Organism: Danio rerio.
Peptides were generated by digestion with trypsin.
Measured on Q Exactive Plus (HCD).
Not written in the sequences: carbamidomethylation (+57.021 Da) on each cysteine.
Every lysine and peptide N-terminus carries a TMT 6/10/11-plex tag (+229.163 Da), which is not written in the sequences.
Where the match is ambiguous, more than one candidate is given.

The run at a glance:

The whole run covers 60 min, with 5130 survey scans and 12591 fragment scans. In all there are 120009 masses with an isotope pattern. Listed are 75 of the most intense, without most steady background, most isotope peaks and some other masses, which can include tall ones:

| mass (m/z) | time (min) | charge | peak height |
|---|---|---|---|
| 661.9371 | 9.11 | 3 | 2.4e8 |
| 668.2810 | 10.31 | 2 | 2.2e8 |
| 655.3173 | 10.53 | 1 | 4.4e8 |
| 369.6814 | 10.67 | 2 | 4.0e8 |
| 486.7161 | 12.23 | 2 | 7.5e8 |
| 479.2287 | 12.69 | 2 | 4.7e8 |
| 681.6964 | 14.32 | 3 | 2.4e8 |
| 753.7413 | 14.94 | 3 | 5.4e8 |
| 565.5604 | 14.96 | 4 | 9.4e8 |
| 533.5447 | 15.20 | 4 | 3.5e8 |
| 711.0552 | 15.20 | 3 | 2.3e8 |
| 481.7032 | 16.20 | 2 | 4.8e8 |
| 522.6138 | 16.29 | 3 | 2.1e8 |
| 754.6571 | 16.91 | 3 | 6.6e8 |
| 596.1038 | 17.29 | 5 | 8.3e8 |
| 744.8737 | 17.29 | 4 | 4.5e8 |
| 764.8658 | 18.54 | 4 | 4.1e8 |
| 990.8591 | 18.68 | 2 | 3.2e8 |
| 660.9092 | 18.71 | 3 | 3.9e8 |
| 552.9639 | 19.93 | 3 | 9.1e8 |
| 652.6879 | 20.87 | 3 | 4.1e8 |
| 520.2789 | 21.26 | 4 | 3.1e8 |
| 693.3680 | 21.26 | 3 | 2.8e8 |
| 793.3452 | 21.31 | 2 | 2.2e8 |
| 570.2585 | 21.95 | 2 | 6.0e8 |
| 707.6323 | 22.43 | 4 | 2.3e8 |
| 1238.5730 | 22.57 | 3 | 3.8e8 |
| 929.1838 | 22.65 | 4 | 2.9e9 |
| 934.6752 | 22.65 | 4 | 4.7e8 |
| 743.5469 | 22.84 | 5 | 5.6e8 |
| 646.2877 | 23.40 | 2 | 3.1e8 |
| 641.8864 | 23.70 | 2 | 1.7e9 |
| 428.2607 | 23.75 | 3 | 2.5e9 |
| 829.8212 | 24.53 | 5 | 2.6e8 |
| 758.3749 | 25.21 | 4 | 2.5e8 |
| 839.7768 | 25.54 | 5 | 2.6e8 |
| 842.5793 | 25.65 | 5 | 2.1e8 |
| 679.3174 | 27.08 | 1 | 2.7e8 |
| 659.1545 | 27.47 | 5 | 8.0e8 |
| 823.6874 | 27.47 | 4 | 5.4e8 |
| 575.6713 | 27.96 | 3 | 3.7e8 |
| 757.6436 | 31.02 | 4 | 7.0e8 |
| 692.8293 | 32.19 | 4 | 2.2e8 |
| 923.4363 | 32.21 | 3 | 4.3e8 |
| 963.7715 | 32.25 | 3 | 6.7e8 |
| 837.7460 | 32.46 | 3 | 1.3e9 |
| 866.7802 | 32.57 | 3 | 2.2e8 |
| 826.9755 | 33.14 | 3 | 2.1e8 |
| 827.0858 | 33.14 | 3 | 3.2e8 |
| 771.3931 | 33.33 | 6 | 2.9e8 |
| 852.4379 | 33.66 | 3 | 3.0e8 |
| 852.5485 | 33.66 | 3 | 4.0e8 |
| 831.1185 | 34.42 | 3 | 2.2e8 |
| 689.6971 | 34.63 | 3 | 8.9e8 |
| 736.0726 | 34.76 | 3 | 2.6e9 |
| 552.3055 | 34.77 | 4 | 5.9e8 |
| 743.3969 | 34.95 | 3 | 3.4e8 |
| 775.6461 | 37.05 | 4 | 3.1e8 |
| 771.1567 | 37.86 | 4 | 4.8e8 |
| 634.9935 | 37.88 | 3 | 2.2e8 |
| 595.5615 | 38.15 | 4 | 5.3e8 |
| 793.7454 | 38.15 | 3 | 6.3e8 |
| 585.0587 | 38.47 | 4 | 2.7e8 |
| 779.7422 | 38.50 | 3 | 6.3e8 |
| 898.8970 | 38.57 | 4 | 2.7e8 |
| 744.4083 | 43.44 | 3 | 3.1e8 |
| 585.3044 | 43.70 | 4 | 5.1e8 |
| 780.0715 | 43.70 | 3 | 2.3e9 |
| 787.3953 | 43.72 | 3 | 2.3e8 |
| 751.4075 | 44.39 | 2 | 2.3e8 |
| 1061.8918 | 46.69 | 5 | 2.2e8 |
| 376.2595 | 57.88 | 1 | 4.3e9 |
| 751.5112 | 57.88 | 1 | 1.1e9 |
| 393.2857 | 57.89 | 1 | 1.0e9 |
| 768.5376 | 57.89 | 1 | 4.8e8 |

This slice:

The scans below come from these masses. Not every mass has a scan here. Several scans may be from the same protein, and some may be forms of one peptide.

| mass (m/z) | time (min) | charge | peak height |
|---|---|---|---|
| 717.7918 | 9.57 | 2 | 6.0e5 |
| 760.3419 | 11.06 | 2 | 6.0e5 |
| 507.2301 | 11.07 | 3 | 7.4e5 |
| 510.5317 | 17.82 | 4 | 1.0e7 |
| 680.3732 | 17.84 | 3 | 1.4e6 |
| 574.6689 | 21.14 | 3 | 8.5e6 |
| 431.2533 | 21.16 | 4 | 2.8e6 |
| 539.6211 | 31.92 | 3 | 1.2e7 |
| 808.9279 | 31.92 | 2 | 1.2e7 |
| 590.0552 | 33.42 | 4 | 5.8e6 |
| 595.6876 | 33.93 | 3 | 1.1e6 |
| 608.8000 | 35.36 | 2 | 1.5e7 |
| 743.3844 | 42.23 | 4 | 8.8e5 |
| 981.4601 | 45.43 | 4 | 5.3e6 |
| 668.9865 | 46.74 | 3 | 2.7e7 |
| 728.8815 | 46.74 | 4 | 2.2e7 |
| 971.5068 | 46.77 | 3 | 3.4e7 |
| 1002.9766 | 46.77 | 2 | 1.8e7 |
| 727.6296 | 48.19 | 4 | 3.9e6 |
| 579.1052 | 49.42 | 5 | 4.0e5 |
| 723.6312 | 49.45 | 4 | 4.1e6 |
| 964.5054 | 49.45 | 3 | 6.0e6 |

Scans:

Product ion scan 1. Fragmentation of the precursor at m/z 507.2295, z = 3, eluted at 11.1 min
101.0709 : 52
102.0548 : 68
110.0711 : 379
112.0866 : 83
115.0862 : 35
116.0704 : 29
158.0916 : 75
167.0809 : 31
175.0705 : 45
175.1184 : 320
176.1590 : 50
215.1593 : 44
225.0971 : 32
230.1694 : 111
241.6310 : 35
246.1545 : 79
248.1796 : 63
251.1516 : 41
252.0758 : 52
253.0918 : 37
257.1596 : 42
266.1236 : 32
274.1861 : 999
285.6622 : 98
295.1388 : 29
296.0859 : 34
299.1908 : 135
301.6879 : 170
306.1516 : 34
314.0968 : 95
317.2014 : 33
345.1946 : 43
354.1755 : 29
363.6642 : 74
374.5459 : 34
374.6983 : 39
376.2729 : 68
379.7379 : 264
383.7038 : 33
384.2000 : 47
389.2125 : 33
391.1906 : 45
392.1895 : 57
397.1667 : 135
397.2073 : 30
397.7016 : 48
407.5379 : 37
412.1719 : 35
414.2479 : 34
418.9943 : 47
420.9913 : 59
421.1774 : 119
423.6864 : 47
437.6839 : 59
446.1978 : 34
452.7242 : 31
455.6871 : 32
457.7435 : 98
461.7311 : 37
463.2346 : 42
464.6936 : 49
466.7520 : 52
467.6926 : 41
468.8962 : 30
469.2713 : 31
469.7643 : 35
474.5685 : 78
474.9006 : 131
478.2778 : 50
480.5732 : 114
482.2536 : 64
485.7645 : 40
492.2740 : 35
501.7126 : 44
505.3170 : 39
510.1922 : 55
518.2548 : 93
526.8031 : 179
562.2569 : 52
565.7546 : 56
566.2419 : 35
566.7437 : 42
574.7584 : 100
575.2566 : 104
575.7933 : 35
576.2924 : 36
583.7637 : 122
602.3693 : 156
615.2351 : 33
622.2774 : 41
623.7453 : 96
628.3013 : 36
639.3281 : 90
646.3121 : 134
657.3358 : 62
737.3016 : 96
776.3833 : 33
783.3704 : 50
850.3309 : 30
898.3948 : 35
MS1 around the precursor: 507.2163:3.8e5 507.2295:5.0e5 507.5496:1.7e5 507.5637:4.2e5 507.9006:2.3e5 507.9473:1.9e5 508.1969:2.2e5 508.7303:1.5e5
Leading candidate: S(+79.97)PQDHQEDVR (confidence 0.99)
Peak identities:
274.1861  y2
110.0711  imm(H)
175.1184  y1
397.1667  b1
646.3121  y5
474.9006  precursor-H3PO4+++ iso1
230.1694  cleaved tag
575.2566  b8-H3PO4++ iso1
574.7584  b8-H3PO4++
737.3016  b4
623.7453  b8++
518.2548  y4
639.3281  b4-H3PO4
112.0866  imm(R-NH3)
474.5685  precursor-H3PO4+++
158.0916  y1-NH3
102.0548  imm(E)
437.6839  b5++
392.1895  y6++
510.1922  DHQE internal
562.2569  y9++
101.0709  imm(Q)
783.3704  y6
501.7126  b6++
257.1596  y2-NH3
622.2774  b3
253.0918  DH internal
628.3013  y5-H2O
898.3948  y7
615.2351  b8-NH3++
389.2125  y3
776.3833  b5-H3PO4
225.0971  DH-CO internal
266.1236  HQ internal
452.7242  b6-H3PO4++

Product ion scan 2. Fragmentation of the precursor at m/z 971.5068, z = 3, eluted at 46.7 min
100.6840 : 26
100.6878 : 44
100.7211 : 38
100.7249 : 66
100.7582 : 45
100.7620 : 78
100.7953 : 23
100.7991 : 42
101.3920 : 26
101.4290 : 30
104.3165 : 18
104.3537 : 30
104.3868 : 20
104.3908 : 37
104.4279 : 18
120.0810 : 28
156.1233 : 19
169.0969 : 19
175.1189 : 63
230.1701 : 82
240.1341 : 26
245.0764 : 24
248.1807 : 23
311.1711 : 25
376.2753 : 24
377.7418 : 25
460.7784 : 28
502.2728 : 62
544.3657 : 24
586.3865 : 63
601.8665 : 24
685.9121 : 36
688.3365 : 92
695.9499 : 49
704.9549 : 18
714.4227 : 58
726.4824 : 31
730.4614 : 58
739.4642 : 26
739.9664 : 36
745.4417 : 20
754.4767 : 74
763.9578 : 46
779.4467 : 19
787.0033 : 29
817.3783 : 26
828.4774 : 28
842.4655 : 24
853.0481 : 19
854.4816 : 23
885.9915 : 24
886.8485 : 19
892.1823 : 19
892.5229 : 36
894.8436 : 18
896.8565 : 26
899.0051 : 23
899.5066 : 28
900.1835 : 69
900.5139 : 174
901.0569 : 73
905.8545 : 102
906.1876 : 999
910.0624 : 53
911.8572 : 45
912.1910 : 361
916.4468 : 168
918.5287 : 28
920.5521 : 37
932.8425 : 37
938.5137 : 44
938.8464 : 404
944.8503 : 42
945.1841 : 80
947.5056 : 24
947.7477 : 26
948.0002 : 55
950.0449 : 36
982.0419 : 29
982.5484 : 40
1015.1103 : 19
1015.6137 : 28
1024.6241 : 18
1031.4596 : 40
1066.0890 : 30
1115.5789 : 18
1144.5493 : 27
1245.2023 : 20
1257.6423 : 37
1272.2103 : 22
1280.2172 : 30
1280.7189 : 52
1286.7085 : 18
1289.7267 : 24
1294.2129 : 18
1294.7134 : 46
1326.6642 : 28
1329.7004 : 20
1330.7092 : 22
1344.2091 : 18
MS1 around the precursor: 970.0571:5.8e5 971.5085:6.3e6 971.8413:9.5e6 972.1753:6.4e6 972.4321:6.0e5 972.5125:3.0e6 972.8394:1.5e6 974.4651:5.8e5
Leading candidate: SIRPAPS(+79.97)IKS(+79.97)LLDVEGEQQAR (confidence 0.99)
Peak identities:
938.8464  precursor-H3PO4+++
916.4468  y8
688.3365  y6
230.1701  cleaved tag
754.4767  b5
175.1189  y1
586.3865  b3
502.2728  y4
948.0002  y14++
695.9499  b9-H3PO4++
920.5521  b7-H3PO4
1257.6423  y11
950.0449  b13-H3PO4++
726.4824  a5
460.7784  b7-H3PO4++
899.5066  y14-H3PO4++ iso1
1326.6642  y12-H3PO4
1144.5493  y10
817.3783  y7
377.7418  b5++
842.4655  y13-H3PO4++
899.0051  y14-H3PO4++
779.4467  b10-H3PO4++

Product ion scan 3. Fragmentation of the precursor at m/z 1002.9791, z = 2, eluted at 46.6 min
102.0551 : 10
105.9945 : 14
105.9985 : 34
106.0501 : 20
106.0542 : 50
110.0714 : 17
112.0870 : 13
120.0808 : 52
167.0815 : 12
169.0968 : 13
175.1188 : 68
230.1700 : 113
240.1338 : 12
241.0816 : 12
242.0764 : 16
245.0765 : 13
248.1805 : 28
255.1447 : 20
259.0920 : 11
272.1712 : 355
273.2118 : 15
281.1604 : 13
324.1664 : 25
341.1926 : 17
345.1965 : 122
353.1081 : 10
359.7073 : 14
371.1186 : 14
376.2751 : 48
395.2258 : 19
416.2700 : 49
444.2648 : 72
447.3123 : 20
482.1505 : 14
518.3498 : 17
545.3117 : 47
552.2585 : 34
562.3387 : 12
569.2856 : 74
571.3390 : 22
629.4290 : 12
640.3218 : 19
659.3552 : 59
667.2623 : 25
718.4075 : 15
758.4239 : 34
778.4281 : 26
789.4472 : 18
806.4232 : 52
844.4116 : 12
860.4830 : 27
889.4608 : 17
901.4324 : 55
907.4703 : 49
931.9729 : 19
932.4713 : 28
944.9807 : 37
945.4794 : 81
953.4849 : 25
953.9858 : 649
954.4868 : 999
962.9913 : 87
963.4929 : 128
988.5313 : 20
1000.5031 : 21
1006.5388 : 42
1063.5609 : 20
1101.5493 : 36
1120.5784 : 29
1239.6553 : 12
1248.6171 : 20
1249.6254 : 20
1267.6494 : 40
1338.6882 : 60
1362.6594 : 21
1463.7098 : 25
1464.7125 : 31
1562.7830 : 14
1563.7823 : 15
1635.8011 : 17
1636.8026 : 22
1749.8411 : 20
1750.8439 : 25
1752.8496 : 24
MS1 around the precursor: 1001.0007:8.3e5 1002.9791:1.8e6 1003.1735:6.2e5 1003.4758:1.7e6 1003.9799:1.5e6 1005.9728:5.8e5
Leading candidate: DVTNFTVGGFAPMS(+79.97)PR (confidence 0.99)
Peak identities:
954.4868  precursor-H3PO4++ iso1
953.9858  precursor-H3PO4++
272.1712  y2
345.1965  b1
230.1700  cleaved tag
569.2856  y5-H3PO4
444.2648  b2
175.1188  y1
1338.6882  b11
659.3552  b4
901.4324  y9-H3PO4
806.4232  b5
120.0808  imm(F)
907.4703  b6
416.2700  a2
545.3117  b3
1006.5388  b7
1267.6494  b10
1101.5493  y11-H3PO4
1464.7125  y14-H3PO4 iso1
1120.5784  b9
778.4281  a5
1463.7098  y14-H3PO4
667.2623  y5
1636.8026  b14-H3PO4 iso1
1362.6594  y13-H3PO4
1000.5031  y10-H3PO4
1063.5609  b8
1249.6254  y12-H3PO4 iso1
1248.6171  y12-H3PO4
255.1447  y2-NH3
988.5313  b7-H2O
640.3218  y6-H3PO4
889.4608  b6-H2O
341.1926  y3-H3PO4
1635.8011  b14-H3PO4
1563.7823  y15-H3PO4 iso1
1562.7830  y15-H3PO4
112.0870  imm(R-NH3)
169.0968  AP internal
1239.6553  a10
844.4116  y8-H3PO4

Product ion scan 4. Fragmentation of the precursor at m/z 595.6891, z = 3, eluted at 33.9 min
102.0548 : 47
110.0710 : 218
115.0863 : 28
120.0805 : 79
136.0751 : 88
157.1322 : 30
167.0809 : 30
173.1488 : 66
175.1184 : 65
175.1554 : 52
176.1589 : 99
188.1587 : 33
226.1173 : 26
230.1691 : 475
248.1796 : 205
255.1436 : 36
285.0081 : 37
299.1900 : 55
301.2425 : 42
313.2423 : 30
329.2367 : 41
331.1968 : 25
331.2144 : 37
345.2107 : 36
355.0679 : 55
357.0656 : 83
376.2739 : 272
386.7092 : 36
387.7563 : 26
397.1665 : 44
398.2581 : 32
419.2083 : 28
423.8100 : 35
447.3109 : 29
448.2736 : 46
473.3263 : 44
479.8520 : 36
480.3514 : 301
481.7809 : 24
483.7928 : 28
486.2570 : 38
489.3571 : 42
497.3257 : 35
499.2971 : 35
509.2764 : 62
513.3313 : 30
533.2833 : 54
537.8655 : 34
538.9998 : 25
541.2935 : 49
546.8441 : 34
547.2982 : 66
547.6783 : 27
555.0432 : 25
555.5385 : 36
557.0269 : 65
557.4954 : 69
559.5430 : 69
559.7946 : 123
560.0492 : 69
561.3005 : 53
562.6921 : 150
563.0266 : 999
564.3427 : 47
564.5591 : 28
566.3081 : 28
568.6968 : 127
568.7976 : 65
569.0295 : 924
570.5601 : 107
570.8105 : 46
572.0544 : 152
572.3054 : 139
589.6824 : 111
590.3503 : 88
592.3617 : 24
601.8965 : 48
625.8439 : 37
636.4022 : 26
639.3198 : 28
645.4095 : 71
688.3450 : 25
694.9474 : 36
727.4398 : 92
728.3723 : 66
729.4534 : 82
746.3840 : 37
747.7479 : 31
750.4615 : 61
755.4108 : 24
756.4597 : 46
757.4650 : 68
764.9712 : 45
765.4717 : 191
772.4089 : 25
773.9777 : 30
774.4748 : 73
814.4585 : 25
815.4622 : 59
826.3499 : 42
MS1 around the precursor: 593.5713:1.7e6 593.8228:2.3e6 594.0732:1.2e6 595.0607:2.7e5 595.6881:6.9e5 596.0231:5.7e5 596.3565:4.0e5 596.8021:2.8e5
Leading candidate: S(+79.97)VSQDLIKK (confidence 0.90)
Peak identities:
563.0266  precursor-H3PO4+++
230.1691  cleaved tag
480.3514  y4++
376.2739  y1
589.6824  precursor-H2O+++
645.4095  y7++
728.3723  b5-H3PO4
601.8965  y6++
397.1665  b1
826.3499  b5
694.9474  y8++
423.8100  y3++
537.8655  y5++
398.2581  b2-H3PO4
636.4022  y7-H2O++

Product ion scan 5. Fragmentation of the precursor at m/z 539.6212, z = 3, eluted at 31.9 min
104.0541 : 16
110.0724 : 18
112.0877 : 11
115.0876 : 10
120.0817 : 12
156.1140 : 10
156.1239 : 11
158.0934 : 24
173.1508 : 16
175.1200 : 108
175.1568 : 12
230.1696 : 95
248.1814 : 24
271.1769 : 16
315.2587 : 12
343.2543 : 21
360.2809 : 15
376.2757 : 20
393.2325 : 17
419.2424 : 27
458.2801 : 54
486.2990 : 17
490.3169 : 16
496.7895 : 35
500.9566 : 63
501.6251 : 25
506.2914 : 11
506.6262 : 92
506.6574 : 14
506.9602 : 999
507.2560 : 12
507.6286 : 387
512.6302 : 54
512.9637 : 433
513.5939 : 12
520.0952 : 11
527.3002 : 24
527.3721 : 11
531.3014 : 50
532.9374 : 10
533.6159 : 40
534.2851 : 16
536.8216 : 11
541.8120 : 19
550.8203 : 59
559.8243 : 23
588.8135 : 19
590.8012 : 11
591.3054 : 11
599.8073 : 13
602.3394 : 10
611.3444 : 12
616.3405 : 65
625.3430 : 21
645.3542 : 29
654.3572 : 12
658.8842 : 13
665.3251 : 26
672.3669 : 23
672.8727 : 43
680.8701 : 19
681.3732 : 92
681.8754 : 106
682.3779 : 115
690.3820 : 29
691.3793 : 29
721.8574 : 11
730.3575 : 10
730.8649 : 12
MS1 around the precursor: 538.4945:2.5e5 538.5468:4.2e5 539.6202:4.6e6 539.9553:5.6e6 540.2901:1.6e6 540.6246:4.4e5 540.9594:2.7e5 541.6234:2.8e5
Leading candidate: LDS(+79.97)KSEMLR (confidence 0.95)
Peak identities:
506.9602  precursor-H3PO4+++
175.1200  y1
230.1696  cleaved tag
616.3405  b7-H3PO4++
550.8203  b6-H3PO4++
458.2801  b2
531.3014  y7-H3PO4++
533.6159  precursor-H2O+++
496.7895  y6++
419.2424  y3
665.3251  b7++
527.3002  b3-H3PO4
158.0934  y1-NH3
343.2543  b1
588.8135  y8-H3PO4++
486.2990  b5-H3PO4++
271.1769  y2-NH3
104.0541  imm(M)
599.8073  b6++
315.2587  a1
590.8012  b6-H2O++
591.3054  b6-H2O++ iso1
112.0877  imm(R-NH3)

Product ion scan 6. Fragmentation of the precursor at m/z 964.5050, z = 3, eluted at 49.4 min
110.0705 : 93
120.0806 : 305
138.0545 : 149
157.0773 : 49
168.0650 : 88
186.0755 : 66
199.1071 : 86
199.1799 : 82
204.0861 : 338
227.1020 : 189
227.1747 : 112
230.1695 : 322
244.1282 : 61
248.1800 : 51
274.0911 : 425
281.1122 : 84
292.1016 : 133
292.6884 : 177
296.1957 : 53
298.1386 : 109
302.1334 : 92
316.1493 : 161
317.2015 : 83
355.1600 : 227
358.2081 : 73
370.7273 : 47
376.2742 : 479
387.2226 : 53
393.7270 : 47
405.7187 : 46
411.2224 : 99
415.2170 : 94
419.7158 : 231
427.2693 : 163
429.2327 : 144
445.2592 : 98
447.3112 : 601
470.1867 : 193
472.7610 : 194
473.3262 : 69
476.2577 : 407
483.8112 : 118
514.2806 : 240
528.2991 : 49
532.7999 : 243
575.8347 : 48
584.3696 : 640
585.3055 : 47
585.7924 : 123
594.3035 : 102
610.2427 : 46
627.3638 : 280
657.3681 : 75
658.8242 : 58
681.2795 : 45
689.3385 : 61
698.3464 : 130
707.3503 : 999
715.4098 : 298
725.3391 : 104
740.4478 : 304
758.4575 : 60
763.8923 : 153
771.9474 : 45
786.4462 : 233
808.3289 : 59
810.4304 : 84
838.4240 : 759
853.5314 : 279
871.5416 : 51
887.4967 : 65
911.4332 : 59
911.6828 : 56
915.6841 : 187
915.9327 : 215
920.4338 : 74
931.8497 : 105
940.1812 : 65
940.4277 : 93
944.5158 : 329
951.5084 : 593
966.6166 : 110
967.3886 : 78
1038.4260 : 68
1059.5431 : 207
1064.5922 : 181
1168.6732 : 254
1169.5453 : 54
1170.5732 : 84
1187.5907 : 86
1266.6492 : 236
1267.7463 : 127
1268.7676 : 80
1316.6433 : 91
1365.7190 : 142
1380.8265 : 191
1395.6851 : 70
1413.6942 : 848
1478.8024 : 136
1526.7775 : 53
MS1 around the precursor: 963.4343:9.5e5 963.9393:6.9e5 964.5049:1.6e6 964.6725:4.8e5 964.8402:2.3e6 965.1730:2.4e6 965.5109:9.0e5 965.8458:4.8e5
Leading candidate: SQS(+79.97)LILLSDVLPEQDGTAMHAK (confidence 0.98)
Peak identities:
707.3503  y11++
1413.6942  y11
838.4240  b5
584.3696  y3
447.3112  y2
951.5084  b6
376.2742  y1
944.5158  y7
230.1695  cleaved tag
740.4478  b5-H3PO4
715.4098  y4
627.3638  b4-H3PO4
853.5314  b6-H3PO4
1168.6732  b9-H3PO4
514.2806  b3-H3PO4
1266.6492  b9
786.4462  y5
355.1600  PEQ internal
1059.5431  y8
472.7610  y7++
470.1867  PEQD internal
1380.8265  b11-H3PO4
227.1020  PE internal
1064.5922  b7
292.6884  y3++
316.1493  LSD internal
763.8923  y12++
429.2327  LLSD internal
1365.7190  b10
1478.8024  b11
698.3464  y11-H2O++
1267.7463  b10-H3PO4
585.7924  y9-NH3++
227.1747  LI internal
966.6166  b7-H3PO4
298.1386  LSD-H2O internal
931.8497  precursor-H3PO4+++
725.3391  b4
594.3035  y9++
445.2592  b2
415.2170  LSDV internal
110.0705  imm(H)
302.1334  SDV internal
1316.6433  y10
1187.5907  y9
199.1071  PE-CO internal
810.4304  a5
1170.5732  y9-NH3
317.2015  b1
199.1799  LI-CO internal
358.2081  y4++
1395.6851  y11-H2O
887.4967  y6
658.8242  y10++
1526.7775  y12
393.7270  y5++

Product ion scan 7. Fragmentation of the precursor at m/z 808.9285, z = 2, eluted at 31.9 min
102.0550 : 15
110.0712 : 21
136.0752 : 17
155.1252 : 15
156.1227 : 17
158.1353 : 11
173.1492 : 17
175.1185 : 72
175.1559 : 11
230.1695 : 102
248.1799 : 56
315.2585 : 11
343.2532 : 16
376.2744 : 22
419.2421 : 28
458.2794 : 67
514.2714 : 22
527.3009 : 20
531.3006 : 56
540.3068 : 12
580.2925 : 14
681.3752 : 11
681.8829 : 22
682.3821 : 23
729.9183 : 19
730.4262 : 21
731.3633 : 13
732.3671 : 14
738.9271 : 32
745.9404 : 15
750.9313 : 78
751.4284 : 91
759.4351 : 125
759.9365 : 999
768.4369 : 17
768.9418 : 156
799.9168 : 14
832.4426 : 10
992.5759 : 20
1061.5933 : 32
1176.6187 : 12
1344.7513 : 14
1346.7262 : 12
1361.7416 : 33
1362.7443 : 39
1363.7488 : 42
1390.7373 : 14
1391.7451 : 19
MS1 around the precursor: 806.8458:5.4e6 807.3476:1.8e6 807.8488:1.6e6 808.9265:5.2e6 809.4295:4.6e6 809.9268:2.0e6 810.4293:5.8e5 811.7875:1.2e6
Same neutral mass as scan 5, at another charge and at about the same time. The peaks in common include scan 5's b1, b2, y1 and y3.
Leading candidate: LDS(+79.97)KSEMLR (confidence 0.98)
Peak identities:
759.9365  precursor-H3PO4++
230.1695  cleaved tag
175.1185  y1
458.2794  b2
531.3006  y7-H3PO4++
1061.5933  y7-H3PO4
419.2421  y3
527.3009  b3-H3PO4
992.5759  y6
343.2532  b1
102.0550  imm(E)
1344.7513  b8-H3PO4
580.2925  y7++
799.9168  precursor-H2O++
1176.6187  y8-H3PO4
315.2585  a1

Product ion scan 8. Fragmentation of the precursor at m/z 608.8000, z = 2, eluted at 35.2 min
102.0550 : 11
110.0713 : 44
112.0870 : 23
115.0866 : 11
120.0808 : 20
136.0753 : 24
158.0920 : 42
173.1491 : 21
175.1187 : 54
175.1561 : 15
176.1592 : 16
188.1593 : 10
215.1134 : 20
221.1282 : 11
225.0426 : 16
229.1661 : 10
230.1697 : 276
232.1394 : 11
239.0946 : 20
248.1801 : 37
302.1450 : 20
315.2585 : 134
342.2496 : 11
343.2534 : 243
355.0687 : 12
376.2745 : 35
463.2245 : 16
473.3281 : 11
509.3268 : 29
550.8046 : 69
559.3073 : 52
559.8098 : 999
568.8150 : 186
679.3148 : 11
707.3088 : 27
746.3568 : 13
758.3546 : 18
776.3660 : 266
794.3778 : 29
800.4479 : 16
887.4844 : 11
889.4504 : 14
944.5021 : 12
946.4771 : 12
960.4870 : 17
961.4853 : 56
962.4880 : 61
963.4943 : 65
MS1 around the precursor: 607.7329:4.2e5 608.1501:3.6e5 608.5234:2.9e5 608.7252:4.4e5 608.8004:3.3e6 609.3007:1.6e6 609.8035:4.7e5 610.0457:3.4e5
Leading candidate: LPS(+79.97)FGSSGR (confidence 0.95)
Peak identities:
559.8098  precursor-H3PO4++
230.1697  cleaved tag
776.3660  y8-H3PO4
343.2534  b1
315.2585  a1
175.1187  y1
158.0920  y1-NH3
509.3268  b3-H3PO4
112.0870  imm(R-NH3)
302.1450  y3-NH3
120.0808  imm(F)
215.1134  y2-NH3
463.2245  y5
800.4479  b6-H3PO4
944.5021  b8-H3PO4
679.3148  y7-H3PO4
232.1394  y2
887.4844  b7-H3PO4

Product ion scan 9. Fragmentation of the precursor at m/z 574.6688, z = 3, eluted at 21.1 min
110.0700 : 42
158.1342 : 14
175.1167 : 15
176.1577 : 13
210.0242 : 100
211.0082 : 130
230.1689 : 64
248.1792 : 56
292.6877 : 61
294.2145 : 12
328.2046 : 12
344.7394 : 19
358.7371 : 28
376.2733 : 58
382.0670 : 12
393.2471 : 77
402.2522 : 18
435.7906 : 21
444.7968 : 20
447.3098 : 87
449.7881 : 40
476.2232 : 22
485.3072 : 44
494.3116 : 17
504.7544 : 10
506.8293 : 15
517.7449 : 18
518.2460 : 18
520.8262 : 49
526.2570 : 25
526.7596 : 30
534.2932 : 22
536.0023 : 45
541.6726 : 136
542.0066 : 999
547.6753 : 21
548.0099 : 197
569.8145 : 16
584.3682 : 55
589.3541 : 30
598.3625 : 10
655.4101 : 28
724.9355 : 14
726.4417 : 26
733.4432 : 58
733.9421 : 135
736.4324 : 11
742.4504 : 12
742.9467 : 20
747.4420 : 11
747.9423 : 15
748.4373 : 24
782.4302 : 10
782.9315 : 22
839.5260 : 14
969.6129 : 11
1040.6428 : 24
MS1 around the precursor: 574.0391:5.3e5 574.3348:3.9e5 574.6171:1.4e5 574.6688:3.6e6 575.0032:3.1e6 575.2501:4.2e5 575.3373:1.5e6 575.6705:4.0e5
Leading candidate: KES(+79.97)IAAHAK (confidence 0.99)
Peak identities:
542.0066  precursor-H3PO4+++
447.3098  y2
393.2471  b3-H3PO4++
230.1689  cleaved tag
292.6877  y3++
376.2733  y1
584.3682  y3
520.8262  b6-H3PO4++
485.3072  b5-H3PO4++
110.0700  imm(H)
449.7881  b4-H3PO4++
589.3541  b7-H3PO4++
358.7371  b2++
655.4101  y4
726.4417  y5
1040.6428  b6-H3PO4
534.2932  b5++
569.8145  b6++
839.5260  y6
294.2145  b1++
328.2046  y4++
969.6129  b5-H3PO4

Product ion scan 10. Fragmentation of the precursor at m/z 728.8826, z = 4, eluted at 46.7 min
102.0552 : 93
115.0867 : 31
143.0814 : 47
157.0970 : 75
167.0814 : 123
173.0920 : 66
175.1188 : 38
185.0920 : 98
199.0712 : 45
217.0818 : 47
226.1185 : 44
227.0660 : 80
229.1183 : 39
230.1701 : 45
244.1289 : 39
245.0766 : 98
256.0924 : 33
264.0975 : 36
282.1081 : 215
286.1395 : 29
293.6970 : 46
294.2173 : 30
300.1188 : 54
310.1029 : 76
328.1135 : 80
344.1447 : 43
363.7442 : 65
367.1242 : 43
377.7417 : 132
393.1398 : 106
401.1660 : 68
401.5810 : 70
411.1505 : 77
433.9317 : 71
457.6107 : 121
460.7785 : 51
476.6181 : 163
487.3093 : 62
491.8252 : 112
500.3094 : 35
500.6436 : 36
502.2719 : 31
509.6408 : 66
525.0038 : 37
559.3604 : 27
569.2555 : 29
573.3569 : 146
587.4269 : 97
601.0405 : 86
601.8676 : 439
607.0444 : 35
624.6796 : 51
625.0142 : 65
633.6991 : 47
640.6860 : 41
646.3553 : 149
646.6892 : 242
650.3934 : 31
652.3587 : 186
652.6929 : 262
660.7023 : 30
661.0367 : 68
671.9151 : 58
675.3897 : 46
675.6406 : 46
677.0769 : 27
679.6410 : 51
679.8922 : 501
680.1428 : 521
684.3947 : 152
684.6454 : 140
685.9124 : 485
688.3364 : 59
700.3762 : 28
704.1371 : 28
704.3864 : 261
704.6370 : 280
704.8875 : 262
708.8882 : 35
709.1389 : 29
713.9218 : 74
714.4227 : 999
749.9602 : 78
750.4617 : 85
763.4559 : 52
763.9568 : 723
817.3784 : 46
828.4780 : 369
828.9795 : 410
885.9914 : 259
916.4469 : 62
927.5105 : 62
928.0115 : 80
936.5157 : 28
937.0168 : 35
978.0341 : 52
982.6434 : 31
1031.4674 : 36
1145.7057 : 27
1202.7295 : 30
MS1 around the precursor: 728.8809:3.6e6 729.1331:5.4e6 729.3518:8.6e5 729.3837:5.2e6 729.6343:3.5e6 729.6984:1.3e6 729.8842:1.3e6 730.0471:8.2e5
The same neutral mass as scan 2, in a different charge state and at about the same time. Shared peaks include scan 2's b5++, y1, y4, y6, y7 and y8.
Leading candidate: SIRPAPS(+79.97)IKS(+79.97)LLDVEGEQQAR (confidence 0.90)
Peak identities:
704.6370  precursor-H3PO4++++ iso1
704.8875  precursor-H3PO4++++ iso2
704.3864  precursor-H3PO4++++
377.7417  b5++
102.0552  imm(E)
916.4469  y8
688.3364  y6
460.7785  b7-H3PO4++
817.3784  y7
293.6970  b3++
230.1701  cleaved tag
175.1188  y1
1031.4674  y9
502.2719  y4

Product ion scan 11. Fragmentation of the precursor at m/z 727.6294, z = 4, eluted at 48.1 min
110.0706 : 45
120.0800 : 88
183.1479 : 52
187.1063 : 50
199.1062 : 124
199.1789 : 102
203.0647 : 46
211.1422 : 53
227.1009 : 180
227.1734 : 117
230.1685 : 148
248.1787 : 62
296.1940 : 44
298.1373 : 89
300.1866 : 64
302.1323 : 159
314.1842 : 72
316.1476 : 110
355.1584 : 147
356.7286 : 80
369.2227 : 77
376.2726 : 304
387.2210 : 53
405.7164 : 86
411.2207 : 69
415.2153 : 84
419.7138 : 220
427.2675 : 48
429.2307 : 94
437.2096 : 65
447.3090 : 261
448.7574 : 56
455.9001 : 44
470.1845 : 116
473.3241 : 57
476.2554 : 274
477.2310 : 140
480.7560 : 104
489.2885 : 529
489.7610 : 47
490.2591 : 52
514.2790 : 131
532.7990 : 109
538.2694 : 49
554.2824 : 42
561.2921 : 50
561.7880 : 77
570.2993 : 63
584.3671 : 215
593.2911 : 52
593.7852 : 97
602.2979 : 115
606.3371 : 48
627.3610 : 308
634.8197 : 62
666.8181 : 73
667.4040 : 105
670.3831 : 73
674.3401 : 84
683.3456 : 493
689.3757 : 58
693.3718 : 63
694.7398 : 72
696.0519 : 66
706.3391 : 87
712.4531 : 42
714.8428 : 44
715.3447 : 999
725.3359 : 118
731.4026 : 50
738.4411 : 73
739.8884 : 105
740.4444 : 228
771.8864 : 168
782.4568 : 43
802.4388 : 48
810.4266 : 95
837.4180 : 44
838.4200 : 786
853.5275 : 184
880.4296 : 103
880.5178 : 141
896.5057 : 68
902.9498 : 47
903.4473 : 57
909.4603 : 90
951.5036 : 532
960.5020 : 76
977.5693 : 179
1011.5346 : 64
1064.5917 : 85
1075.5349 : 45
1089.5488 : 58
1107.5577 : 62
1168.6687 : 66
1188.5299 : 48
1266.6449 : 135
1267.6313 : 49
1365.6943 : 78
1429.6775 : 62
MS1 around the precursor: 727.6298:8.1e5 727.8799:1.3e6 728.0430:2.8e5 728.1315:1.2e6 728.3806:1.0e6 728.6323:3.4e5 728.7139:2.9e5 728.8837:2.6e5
Compared with scan 6, this peptide measures about 16.00 Da heavier. Recurring here: that scan's b4, b5, b6, b7, b9, y1, y2 and y3. Moved by the same mass, divided by the ion's charge: scan 6's y4 to 731.4026, y5 to 802.4388, y7 to 960.5020, y7++ to 480.7560, y8 to 1075.5349.
Leading candidate: SQS(+79.97)LILLSDVLPEQDGTAM(+15.99)HAK (confidence 0.70); alternatively S(+79.97)QSLILLSDVLPEQDGTAM(+15.99)HAK (confidence 0.30)
Positional isomers that this scan does not fully resolve.
Peak identities (best match):
715.3447  y11++
838.4200  b5
951.5036  b6
683.3456  y11-CH4SO++
627.3610  b4-H3PO4
376.2726  y1
447.3090  y2
740.4444  b5-H3PO4
584.3671  y3
853.5275  b6-H3PO4
227.1009  PE internal
771.8864  y12++
302.1323  SDV internal
230.1685  cleaved tag
355.1584  PEQ internal
477.2310  y11+++
1266.6449  b9
514.2790  b3-H3PO4
199.1062  PE-CO internal
725.3359  b4
227.1734  LI internal
470.1845  PEQD internal
602.2979  y9++
316.1476  LSD internal
739.8884  y12-CH4SO++
667.4040  y4-CH4SO
480.7560  y7++
199.1789  LI-CO internal
593.7852  y9-NH3++
810.4266  a5
429.2307  LLSD internal
298.1373  LSD-H2O internal
706.3391  y11-H2O++
1064.5917  b7
415.2153  LSDV internal
960.5020  y7
666.8181  y10++
738.4411  y5-CH4SO
896.5057  y7-CH4SO
1168.6687  b9-H3PO4
1011.5346  y8-CH4SO
570.2993  y9-CH4SO++
634.8197  y10-CH4SO++
1429.6775  y11
448.7574  y7-CH4SO++
211.1422  LP internal
183.1479  LP-CO internal
593.2911  y9-H2O++
731.4026  y4
538.2694  y8++
802.4388  y5
203.0647  SD internal
1075.5349  y8
110.0706  imm(H)

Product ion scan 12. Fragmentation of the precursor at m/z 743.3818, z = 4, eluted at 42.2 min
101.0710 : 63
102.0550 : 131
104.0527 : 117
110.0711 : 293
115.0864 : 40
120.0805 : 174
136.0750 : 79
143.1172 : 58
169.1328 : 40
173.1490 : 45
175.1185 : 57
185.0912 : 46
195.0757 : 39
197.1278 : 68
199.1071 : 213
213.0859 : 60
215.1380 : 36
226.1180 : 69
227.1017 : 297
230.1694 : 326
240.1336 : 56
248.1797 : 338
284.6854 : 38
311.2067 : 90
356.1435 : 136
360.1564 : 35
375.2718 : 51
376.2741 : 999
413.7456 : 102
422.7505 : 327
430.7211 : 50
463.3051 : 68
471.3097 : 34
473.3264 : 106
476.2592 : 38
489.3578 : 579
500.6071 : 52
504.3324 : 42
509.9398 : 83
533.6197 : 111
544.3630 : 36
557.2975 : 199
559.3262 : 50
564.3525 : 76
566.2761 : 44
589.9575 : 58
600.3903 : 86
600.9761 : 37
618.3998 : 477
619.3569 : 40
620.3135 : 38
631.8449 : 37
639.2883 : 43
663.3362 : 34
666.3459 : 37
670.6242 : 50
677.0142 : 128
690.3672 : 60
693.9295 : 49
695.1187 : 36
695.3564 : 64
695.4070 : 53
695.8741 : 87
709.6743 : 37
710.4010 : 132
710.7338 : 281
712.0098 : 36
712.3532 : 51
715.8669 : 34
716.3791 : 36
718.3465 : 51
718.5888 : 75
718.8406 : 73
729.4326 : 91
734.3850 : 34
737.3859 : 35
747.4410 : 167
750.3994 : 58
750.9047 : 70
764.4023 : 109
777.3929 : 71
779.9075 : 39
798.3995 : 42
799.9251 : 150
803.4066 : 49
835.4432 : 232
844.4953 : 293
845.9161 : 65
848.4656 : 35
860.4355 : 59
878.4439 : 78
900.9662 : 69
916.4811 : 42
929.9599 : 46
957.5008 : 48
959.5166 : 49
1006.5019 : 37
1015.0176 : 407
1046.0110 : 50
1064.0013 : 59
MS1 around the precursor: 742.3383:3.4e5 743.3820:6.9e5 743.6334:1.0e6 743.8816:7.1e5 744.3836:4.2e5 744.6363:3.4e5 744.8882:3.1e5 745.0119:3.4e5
Leading candidate: AVS(+79.97)VHEDSLLQHAAMLDPEELK (confidence 0.95)
Peak identities:
376.2741  y1
489.3578  y2
618.3998  y3
1015.0176  b17-H3PO4++
422.7505  y5++
230.1694  cleaved tag
227.1017  PE internal
110.0711  imm(H)
844.4953  y5
835.4432  b14-H3PO4++
199.1071  PE-CO internal
747.4410  y4
799.9251  b13-H3PO4++
356.1435  PEE internal
102.0550  imm(E)
104.0527  imm(M)
764.4023  b12-H3PO4++
413.7456  y5-H2O++
729.4326  y4-H2O
695.8741  b11-H3PO4++
600.3903  y3-H2O
900.9662  b15-H3PO4++
101.0710  imm(Q)
213.0859  DP internal
1064.0013  b17++
589.9575  b14+++
959.5166  y6
957.5008  b16-H3PO4++
185.0912  DP-CO internal
566.2761  b13+++
709.6743  b17+++
631.8449  b10-H3PO4++
666.3459  b4
1006.5019  b16++
360.1564  MLD internal

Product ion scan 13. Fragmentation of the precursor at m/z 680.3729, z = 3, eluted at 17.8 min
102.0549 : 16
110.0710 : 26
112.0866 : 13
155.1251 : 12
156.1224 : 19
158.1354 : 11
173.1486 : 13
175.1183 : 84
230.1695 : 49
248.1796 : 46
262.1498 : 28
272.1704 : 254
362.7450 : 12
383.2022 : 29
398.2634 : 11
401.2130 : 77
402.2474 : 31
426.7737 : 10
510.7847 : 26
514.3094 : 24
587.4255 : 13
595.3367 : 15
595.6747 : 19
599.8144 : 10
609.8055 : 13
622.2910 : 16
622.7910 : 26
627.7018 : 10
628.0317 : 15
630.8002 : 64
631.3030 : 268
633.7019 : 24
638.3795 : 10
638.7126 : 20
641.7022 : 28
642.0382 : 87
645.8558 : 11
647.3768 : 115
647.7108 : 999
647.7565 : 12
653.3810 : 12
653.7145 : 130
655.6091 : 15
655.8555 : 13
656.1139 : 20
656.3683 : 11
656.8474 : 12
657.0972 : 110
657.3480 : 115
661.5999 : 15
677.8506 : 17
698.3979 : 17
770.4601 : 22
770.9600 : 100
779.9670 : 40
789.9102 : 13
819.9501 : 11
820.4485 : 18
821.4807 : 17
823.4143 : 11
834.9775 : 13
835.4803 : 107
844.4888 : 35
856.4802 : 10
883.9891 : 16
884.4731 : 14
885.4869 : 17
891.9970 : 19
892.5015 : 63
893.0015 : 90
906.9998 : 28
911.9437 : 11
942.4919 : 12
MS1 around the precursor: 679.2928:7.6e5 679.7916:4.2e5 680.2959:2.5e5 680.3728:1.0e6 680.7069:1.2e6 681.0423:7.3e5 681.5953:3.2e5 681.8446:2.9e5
Leading candidate: KHAGS(+79.97)FKDEPR (confidence 0.99)
Peak identities:
647.7108  precursor-H3PO4+++
272.1704  y2
835.4803  b9-H3PO4++
770.9600  b8-H3PO4++
175.1183  y1
401.2130  y3
230.1695  cleaved tag
383.2022  y3-H2O
510.7847  y6++
110.0710  imm(H)
622.7910  y8++
820.4485  b8++ iso1
677.8506  y10-H3PO4++
102.0549  imm(E)
884.4731  b9++
112.0866  imm(R-NH3)
587.4255  b1
362.7450  b2++
819.9501  b8++
398.2634  b3++
426.7737  b4++

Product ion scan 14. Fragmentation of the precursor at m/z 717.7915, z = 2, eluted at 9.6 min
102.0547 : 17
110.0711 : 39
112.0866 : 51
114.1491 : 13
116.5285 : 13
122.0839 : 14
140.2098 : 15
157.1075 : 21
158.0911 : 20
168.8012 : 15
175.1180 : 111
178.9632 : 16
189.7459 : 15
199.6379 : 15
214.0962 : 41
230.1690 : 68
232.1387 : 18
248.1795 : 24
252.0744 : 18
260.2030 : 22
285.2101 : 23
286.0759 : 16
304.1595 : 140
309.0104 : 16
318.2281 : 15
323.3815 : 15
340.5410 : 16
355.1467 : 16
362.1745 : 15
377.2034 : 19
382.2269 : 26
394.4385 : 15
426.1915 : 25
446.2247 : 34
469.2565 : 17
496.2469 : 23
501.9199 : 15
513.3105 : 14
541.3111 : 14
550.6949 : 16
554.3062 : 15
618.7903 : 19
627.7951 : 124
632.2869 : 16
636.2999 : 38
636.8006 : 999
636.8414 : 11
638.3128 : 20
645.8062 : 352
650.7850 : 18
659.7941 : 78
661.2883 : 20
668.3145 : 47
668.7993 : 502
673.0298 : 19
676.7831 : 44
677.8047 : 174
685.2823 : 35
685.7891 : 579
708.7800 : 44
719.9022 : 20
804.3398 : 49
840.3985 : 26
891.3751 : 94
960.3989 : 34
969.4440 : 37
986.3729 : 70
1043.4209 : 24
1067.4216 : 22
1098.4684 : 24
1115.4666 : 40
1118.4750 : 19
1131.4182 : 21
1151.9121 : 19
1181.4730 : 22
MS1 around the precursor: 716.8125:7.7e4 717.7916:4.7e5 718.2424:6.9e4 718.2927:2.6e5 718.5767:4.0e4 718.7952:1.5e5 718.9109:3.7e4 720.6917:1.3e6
Leading candidate: M(+15.99)S(+79.97)SGGGAEEER (confidence 0.55)
Peak identities:
685.7891  precursor-CH4SO++
668.7993  precursor-H3PO4++
304.1595  y2
175.1180  y1
891.3751  y9
230.1690  cleaved tag
112.0866  imm(R-NH3)
804.3398  y8
708.7800  precursor-H2O++
446.2247  b2-H3PO4
960.3989  y10-H3PO4
1067.4216  b9-CH4SO
157.1075  y1-H2O
1131.4182  b9
158.0911  y1-NH3
377.2034  b1
102.0547  imm(E)

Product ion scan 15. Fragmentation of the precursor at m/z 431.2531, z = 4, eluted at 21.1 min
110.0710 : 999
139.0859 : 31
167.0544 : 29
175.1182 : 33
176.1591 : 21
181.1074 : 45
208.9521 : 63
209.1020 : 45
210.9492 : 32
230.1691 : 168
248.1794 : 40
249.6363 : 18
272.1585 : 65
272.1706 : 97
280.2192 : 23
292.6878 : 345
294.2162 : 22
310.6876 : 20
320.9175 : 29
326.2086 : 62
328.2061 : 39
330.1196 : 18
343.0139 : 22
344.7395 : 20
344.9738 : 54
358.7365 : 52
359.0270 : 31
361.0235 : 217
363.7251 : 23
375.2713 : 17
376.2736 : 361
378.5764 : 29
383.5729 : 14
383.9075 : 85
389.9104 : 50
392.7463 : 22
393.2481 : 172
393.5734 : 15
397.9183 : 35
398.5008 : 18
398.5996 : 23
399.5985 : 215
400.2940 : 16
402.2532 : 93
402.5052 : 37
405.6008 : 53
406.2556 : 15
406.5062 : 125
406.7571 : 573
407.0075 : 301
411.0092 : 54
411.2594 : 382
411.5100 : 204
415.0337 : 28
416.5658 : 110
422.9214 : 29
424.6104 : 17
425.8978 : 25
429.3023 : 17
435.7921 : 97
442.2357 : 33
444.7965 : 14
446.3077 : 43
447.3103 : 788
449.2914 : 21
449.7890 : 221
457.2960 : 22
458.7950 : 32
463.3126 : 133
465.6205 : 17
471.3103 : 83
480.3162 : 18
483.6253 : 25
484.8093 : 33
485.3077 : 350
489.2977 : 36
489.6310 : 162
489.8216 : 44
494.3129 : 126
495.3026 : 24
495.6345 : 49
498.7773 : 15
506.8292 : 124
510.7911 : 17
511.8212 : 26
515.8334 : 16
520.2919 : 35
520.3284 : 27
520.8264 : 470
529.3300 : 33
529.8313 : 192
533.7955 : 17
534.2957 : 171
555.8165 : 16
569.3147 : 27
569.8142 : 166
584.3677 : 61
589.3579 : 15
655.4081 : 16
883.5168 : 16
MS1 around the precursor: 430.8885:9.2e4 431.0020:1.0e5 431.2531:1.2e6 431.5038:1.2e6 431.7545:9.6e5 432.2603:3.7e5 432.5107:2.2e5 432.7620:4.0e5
The same neutral mass as scan 9, at another charge and at about the same time. The peaks in common include that scan's b5++, b6++, y1, y2, y3, y3++, y4 and y4++.
Leading candidate: KES(+79.97)IAAHAK (confidence 0.99)
Peak identities:
110.0710  imm(H)
447.3103  y2
406.7571  precursor-H3PO4++++
520.8264  b6-H3PO4++
376.2736  y1
485.3077  b5-H3PO4++
292.6878  y3++
407.0075  precursor-H3PO4++++ iso1
449.7890  b4-H3PO4++
393.2481  b3-H3PO4++
534.2957  b5++
230.1691  cleaved tag
569.8142  b6++
584.3677  y3
358.7365  b2++
209.1020  AH internal
181.1074  AH-CO internal
328.2061  y4++
442.2357  b3++
425.8978  b7+++
363.7251  y5++
294.2162  b1++
429.3023  y2-H2O
655.4081  y4
589.3579  b7-H3PO4++
498.7773  b4++

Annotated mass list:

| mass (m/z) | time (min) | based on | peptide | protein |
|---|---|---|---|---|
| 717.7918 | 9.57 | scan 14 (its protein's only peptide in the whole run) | M(+15.99)S(+79.97)SGGGAEEER (uncertain) | rasip1, if the peptide is right (rests on one peptide) |
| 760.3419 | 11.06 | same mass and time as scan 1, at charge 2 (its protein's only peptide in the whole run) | S(+79.97)PQDHQEDVR | Beta/gamma crystallin domain-containing protein 3 isoform X1 (A0AC58GKY2) (rests on one peptide) |
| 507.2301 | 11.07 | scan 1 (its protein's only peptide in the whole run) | S(+79.97)PQDHQEDVR | Beta/gamma crystallin domain-containing protein 3 isoform X1 (A0AC58GKY2) (rests on one peptide) |
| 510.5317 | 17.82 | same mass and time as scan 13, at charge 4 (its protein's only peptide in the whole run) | KHAGS(+79.97)FKDEPR | arhgef16 (rests on one peptide) |
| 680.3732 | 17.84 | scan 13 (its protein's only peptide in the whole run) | KHAGS(+79.97)FKDEPR | arhgef16 (rests on one peptide) |
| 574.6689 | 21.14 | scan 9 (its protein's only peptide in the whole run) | KES(+79.97)IAAHAK | rbm25b (rests on one peptide) |
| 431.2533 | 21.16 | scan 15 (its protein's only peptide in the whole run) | KES(+79.97)IAAHAK | rbm25b (rests on one peptide) |
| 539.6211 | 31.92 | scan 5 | LDS(+79.97)KSEMLR | mtmr12 |
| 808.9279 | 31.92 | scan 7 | LDS(+79.97)KSEMLR | mtmr12 |
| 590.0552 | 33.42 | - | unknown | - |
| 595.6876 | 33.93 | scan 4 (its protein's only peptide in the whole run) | S(+79.97)VSQDLIKK | limch1b (rests on one peptide) |
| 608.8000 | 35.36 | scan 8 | LPS(+79.97)FGSSGR | mtmr12 |
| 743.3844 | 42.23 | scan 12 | AVS(+79.97)VHEDSLLQHAAMLDPEELK | carmil2 |
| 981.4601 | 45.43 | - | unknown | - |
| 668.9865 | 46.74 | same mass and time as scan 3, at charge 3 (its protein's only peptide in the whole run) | DVTNFTVGGFAPMS(+79.97)PR | supt5h (rests on one peptide) |
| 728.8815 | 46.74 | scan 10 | SIRPAPS(+79.97)IKS(+79.97)LLDVEGEQQAR | carmil2 |
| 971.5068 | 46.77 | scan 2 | SIRPAPS(+79.97)IKS(+79.97)LLDVEGEQQAR | carmil2 |
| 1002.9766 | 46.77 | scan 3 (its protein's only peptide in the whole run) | DVTNFTVGGFAPMS(+79.97)PR | supt5h (rests on one peptide) |
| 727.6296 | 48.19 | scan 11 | SQS(+79.97)LILLSDVLPEQDGTAM(+15.99)HAK (site uncertain) | carmil2 |
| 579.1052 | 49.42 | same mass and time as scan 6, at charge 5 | SQS(+79.97)LILLSDVLPEQDGTAMHAK | carmil2 |
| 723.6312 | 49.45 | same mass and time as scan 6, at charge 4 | SQS(+79.97)LILLSDVLPEQDGTAMHAK | carmil2 |
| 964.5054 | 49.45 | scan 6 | SQS(+79.97)LILLSDVLPEQDGTAMHAK | carmil2 |

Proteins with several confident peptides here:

- Scans 2, 6, 10, 11 and 12: 3 peptides of Capping protein, Arp2/3 and myosin-I linker protein 2 isoform X1 (carmil2, A0AC58HU45). These scans cover residues 914-934, 1326-1347 and 1554-1575 of its 1678 residues.
- Scans 5, 7 and 8: 2 peptides of Myotubularin-related protein 12 isoform X1 (mtmr12, A0ACD6B7K6). These scans cover residues 201-209 and 704-712 of its 753 residues.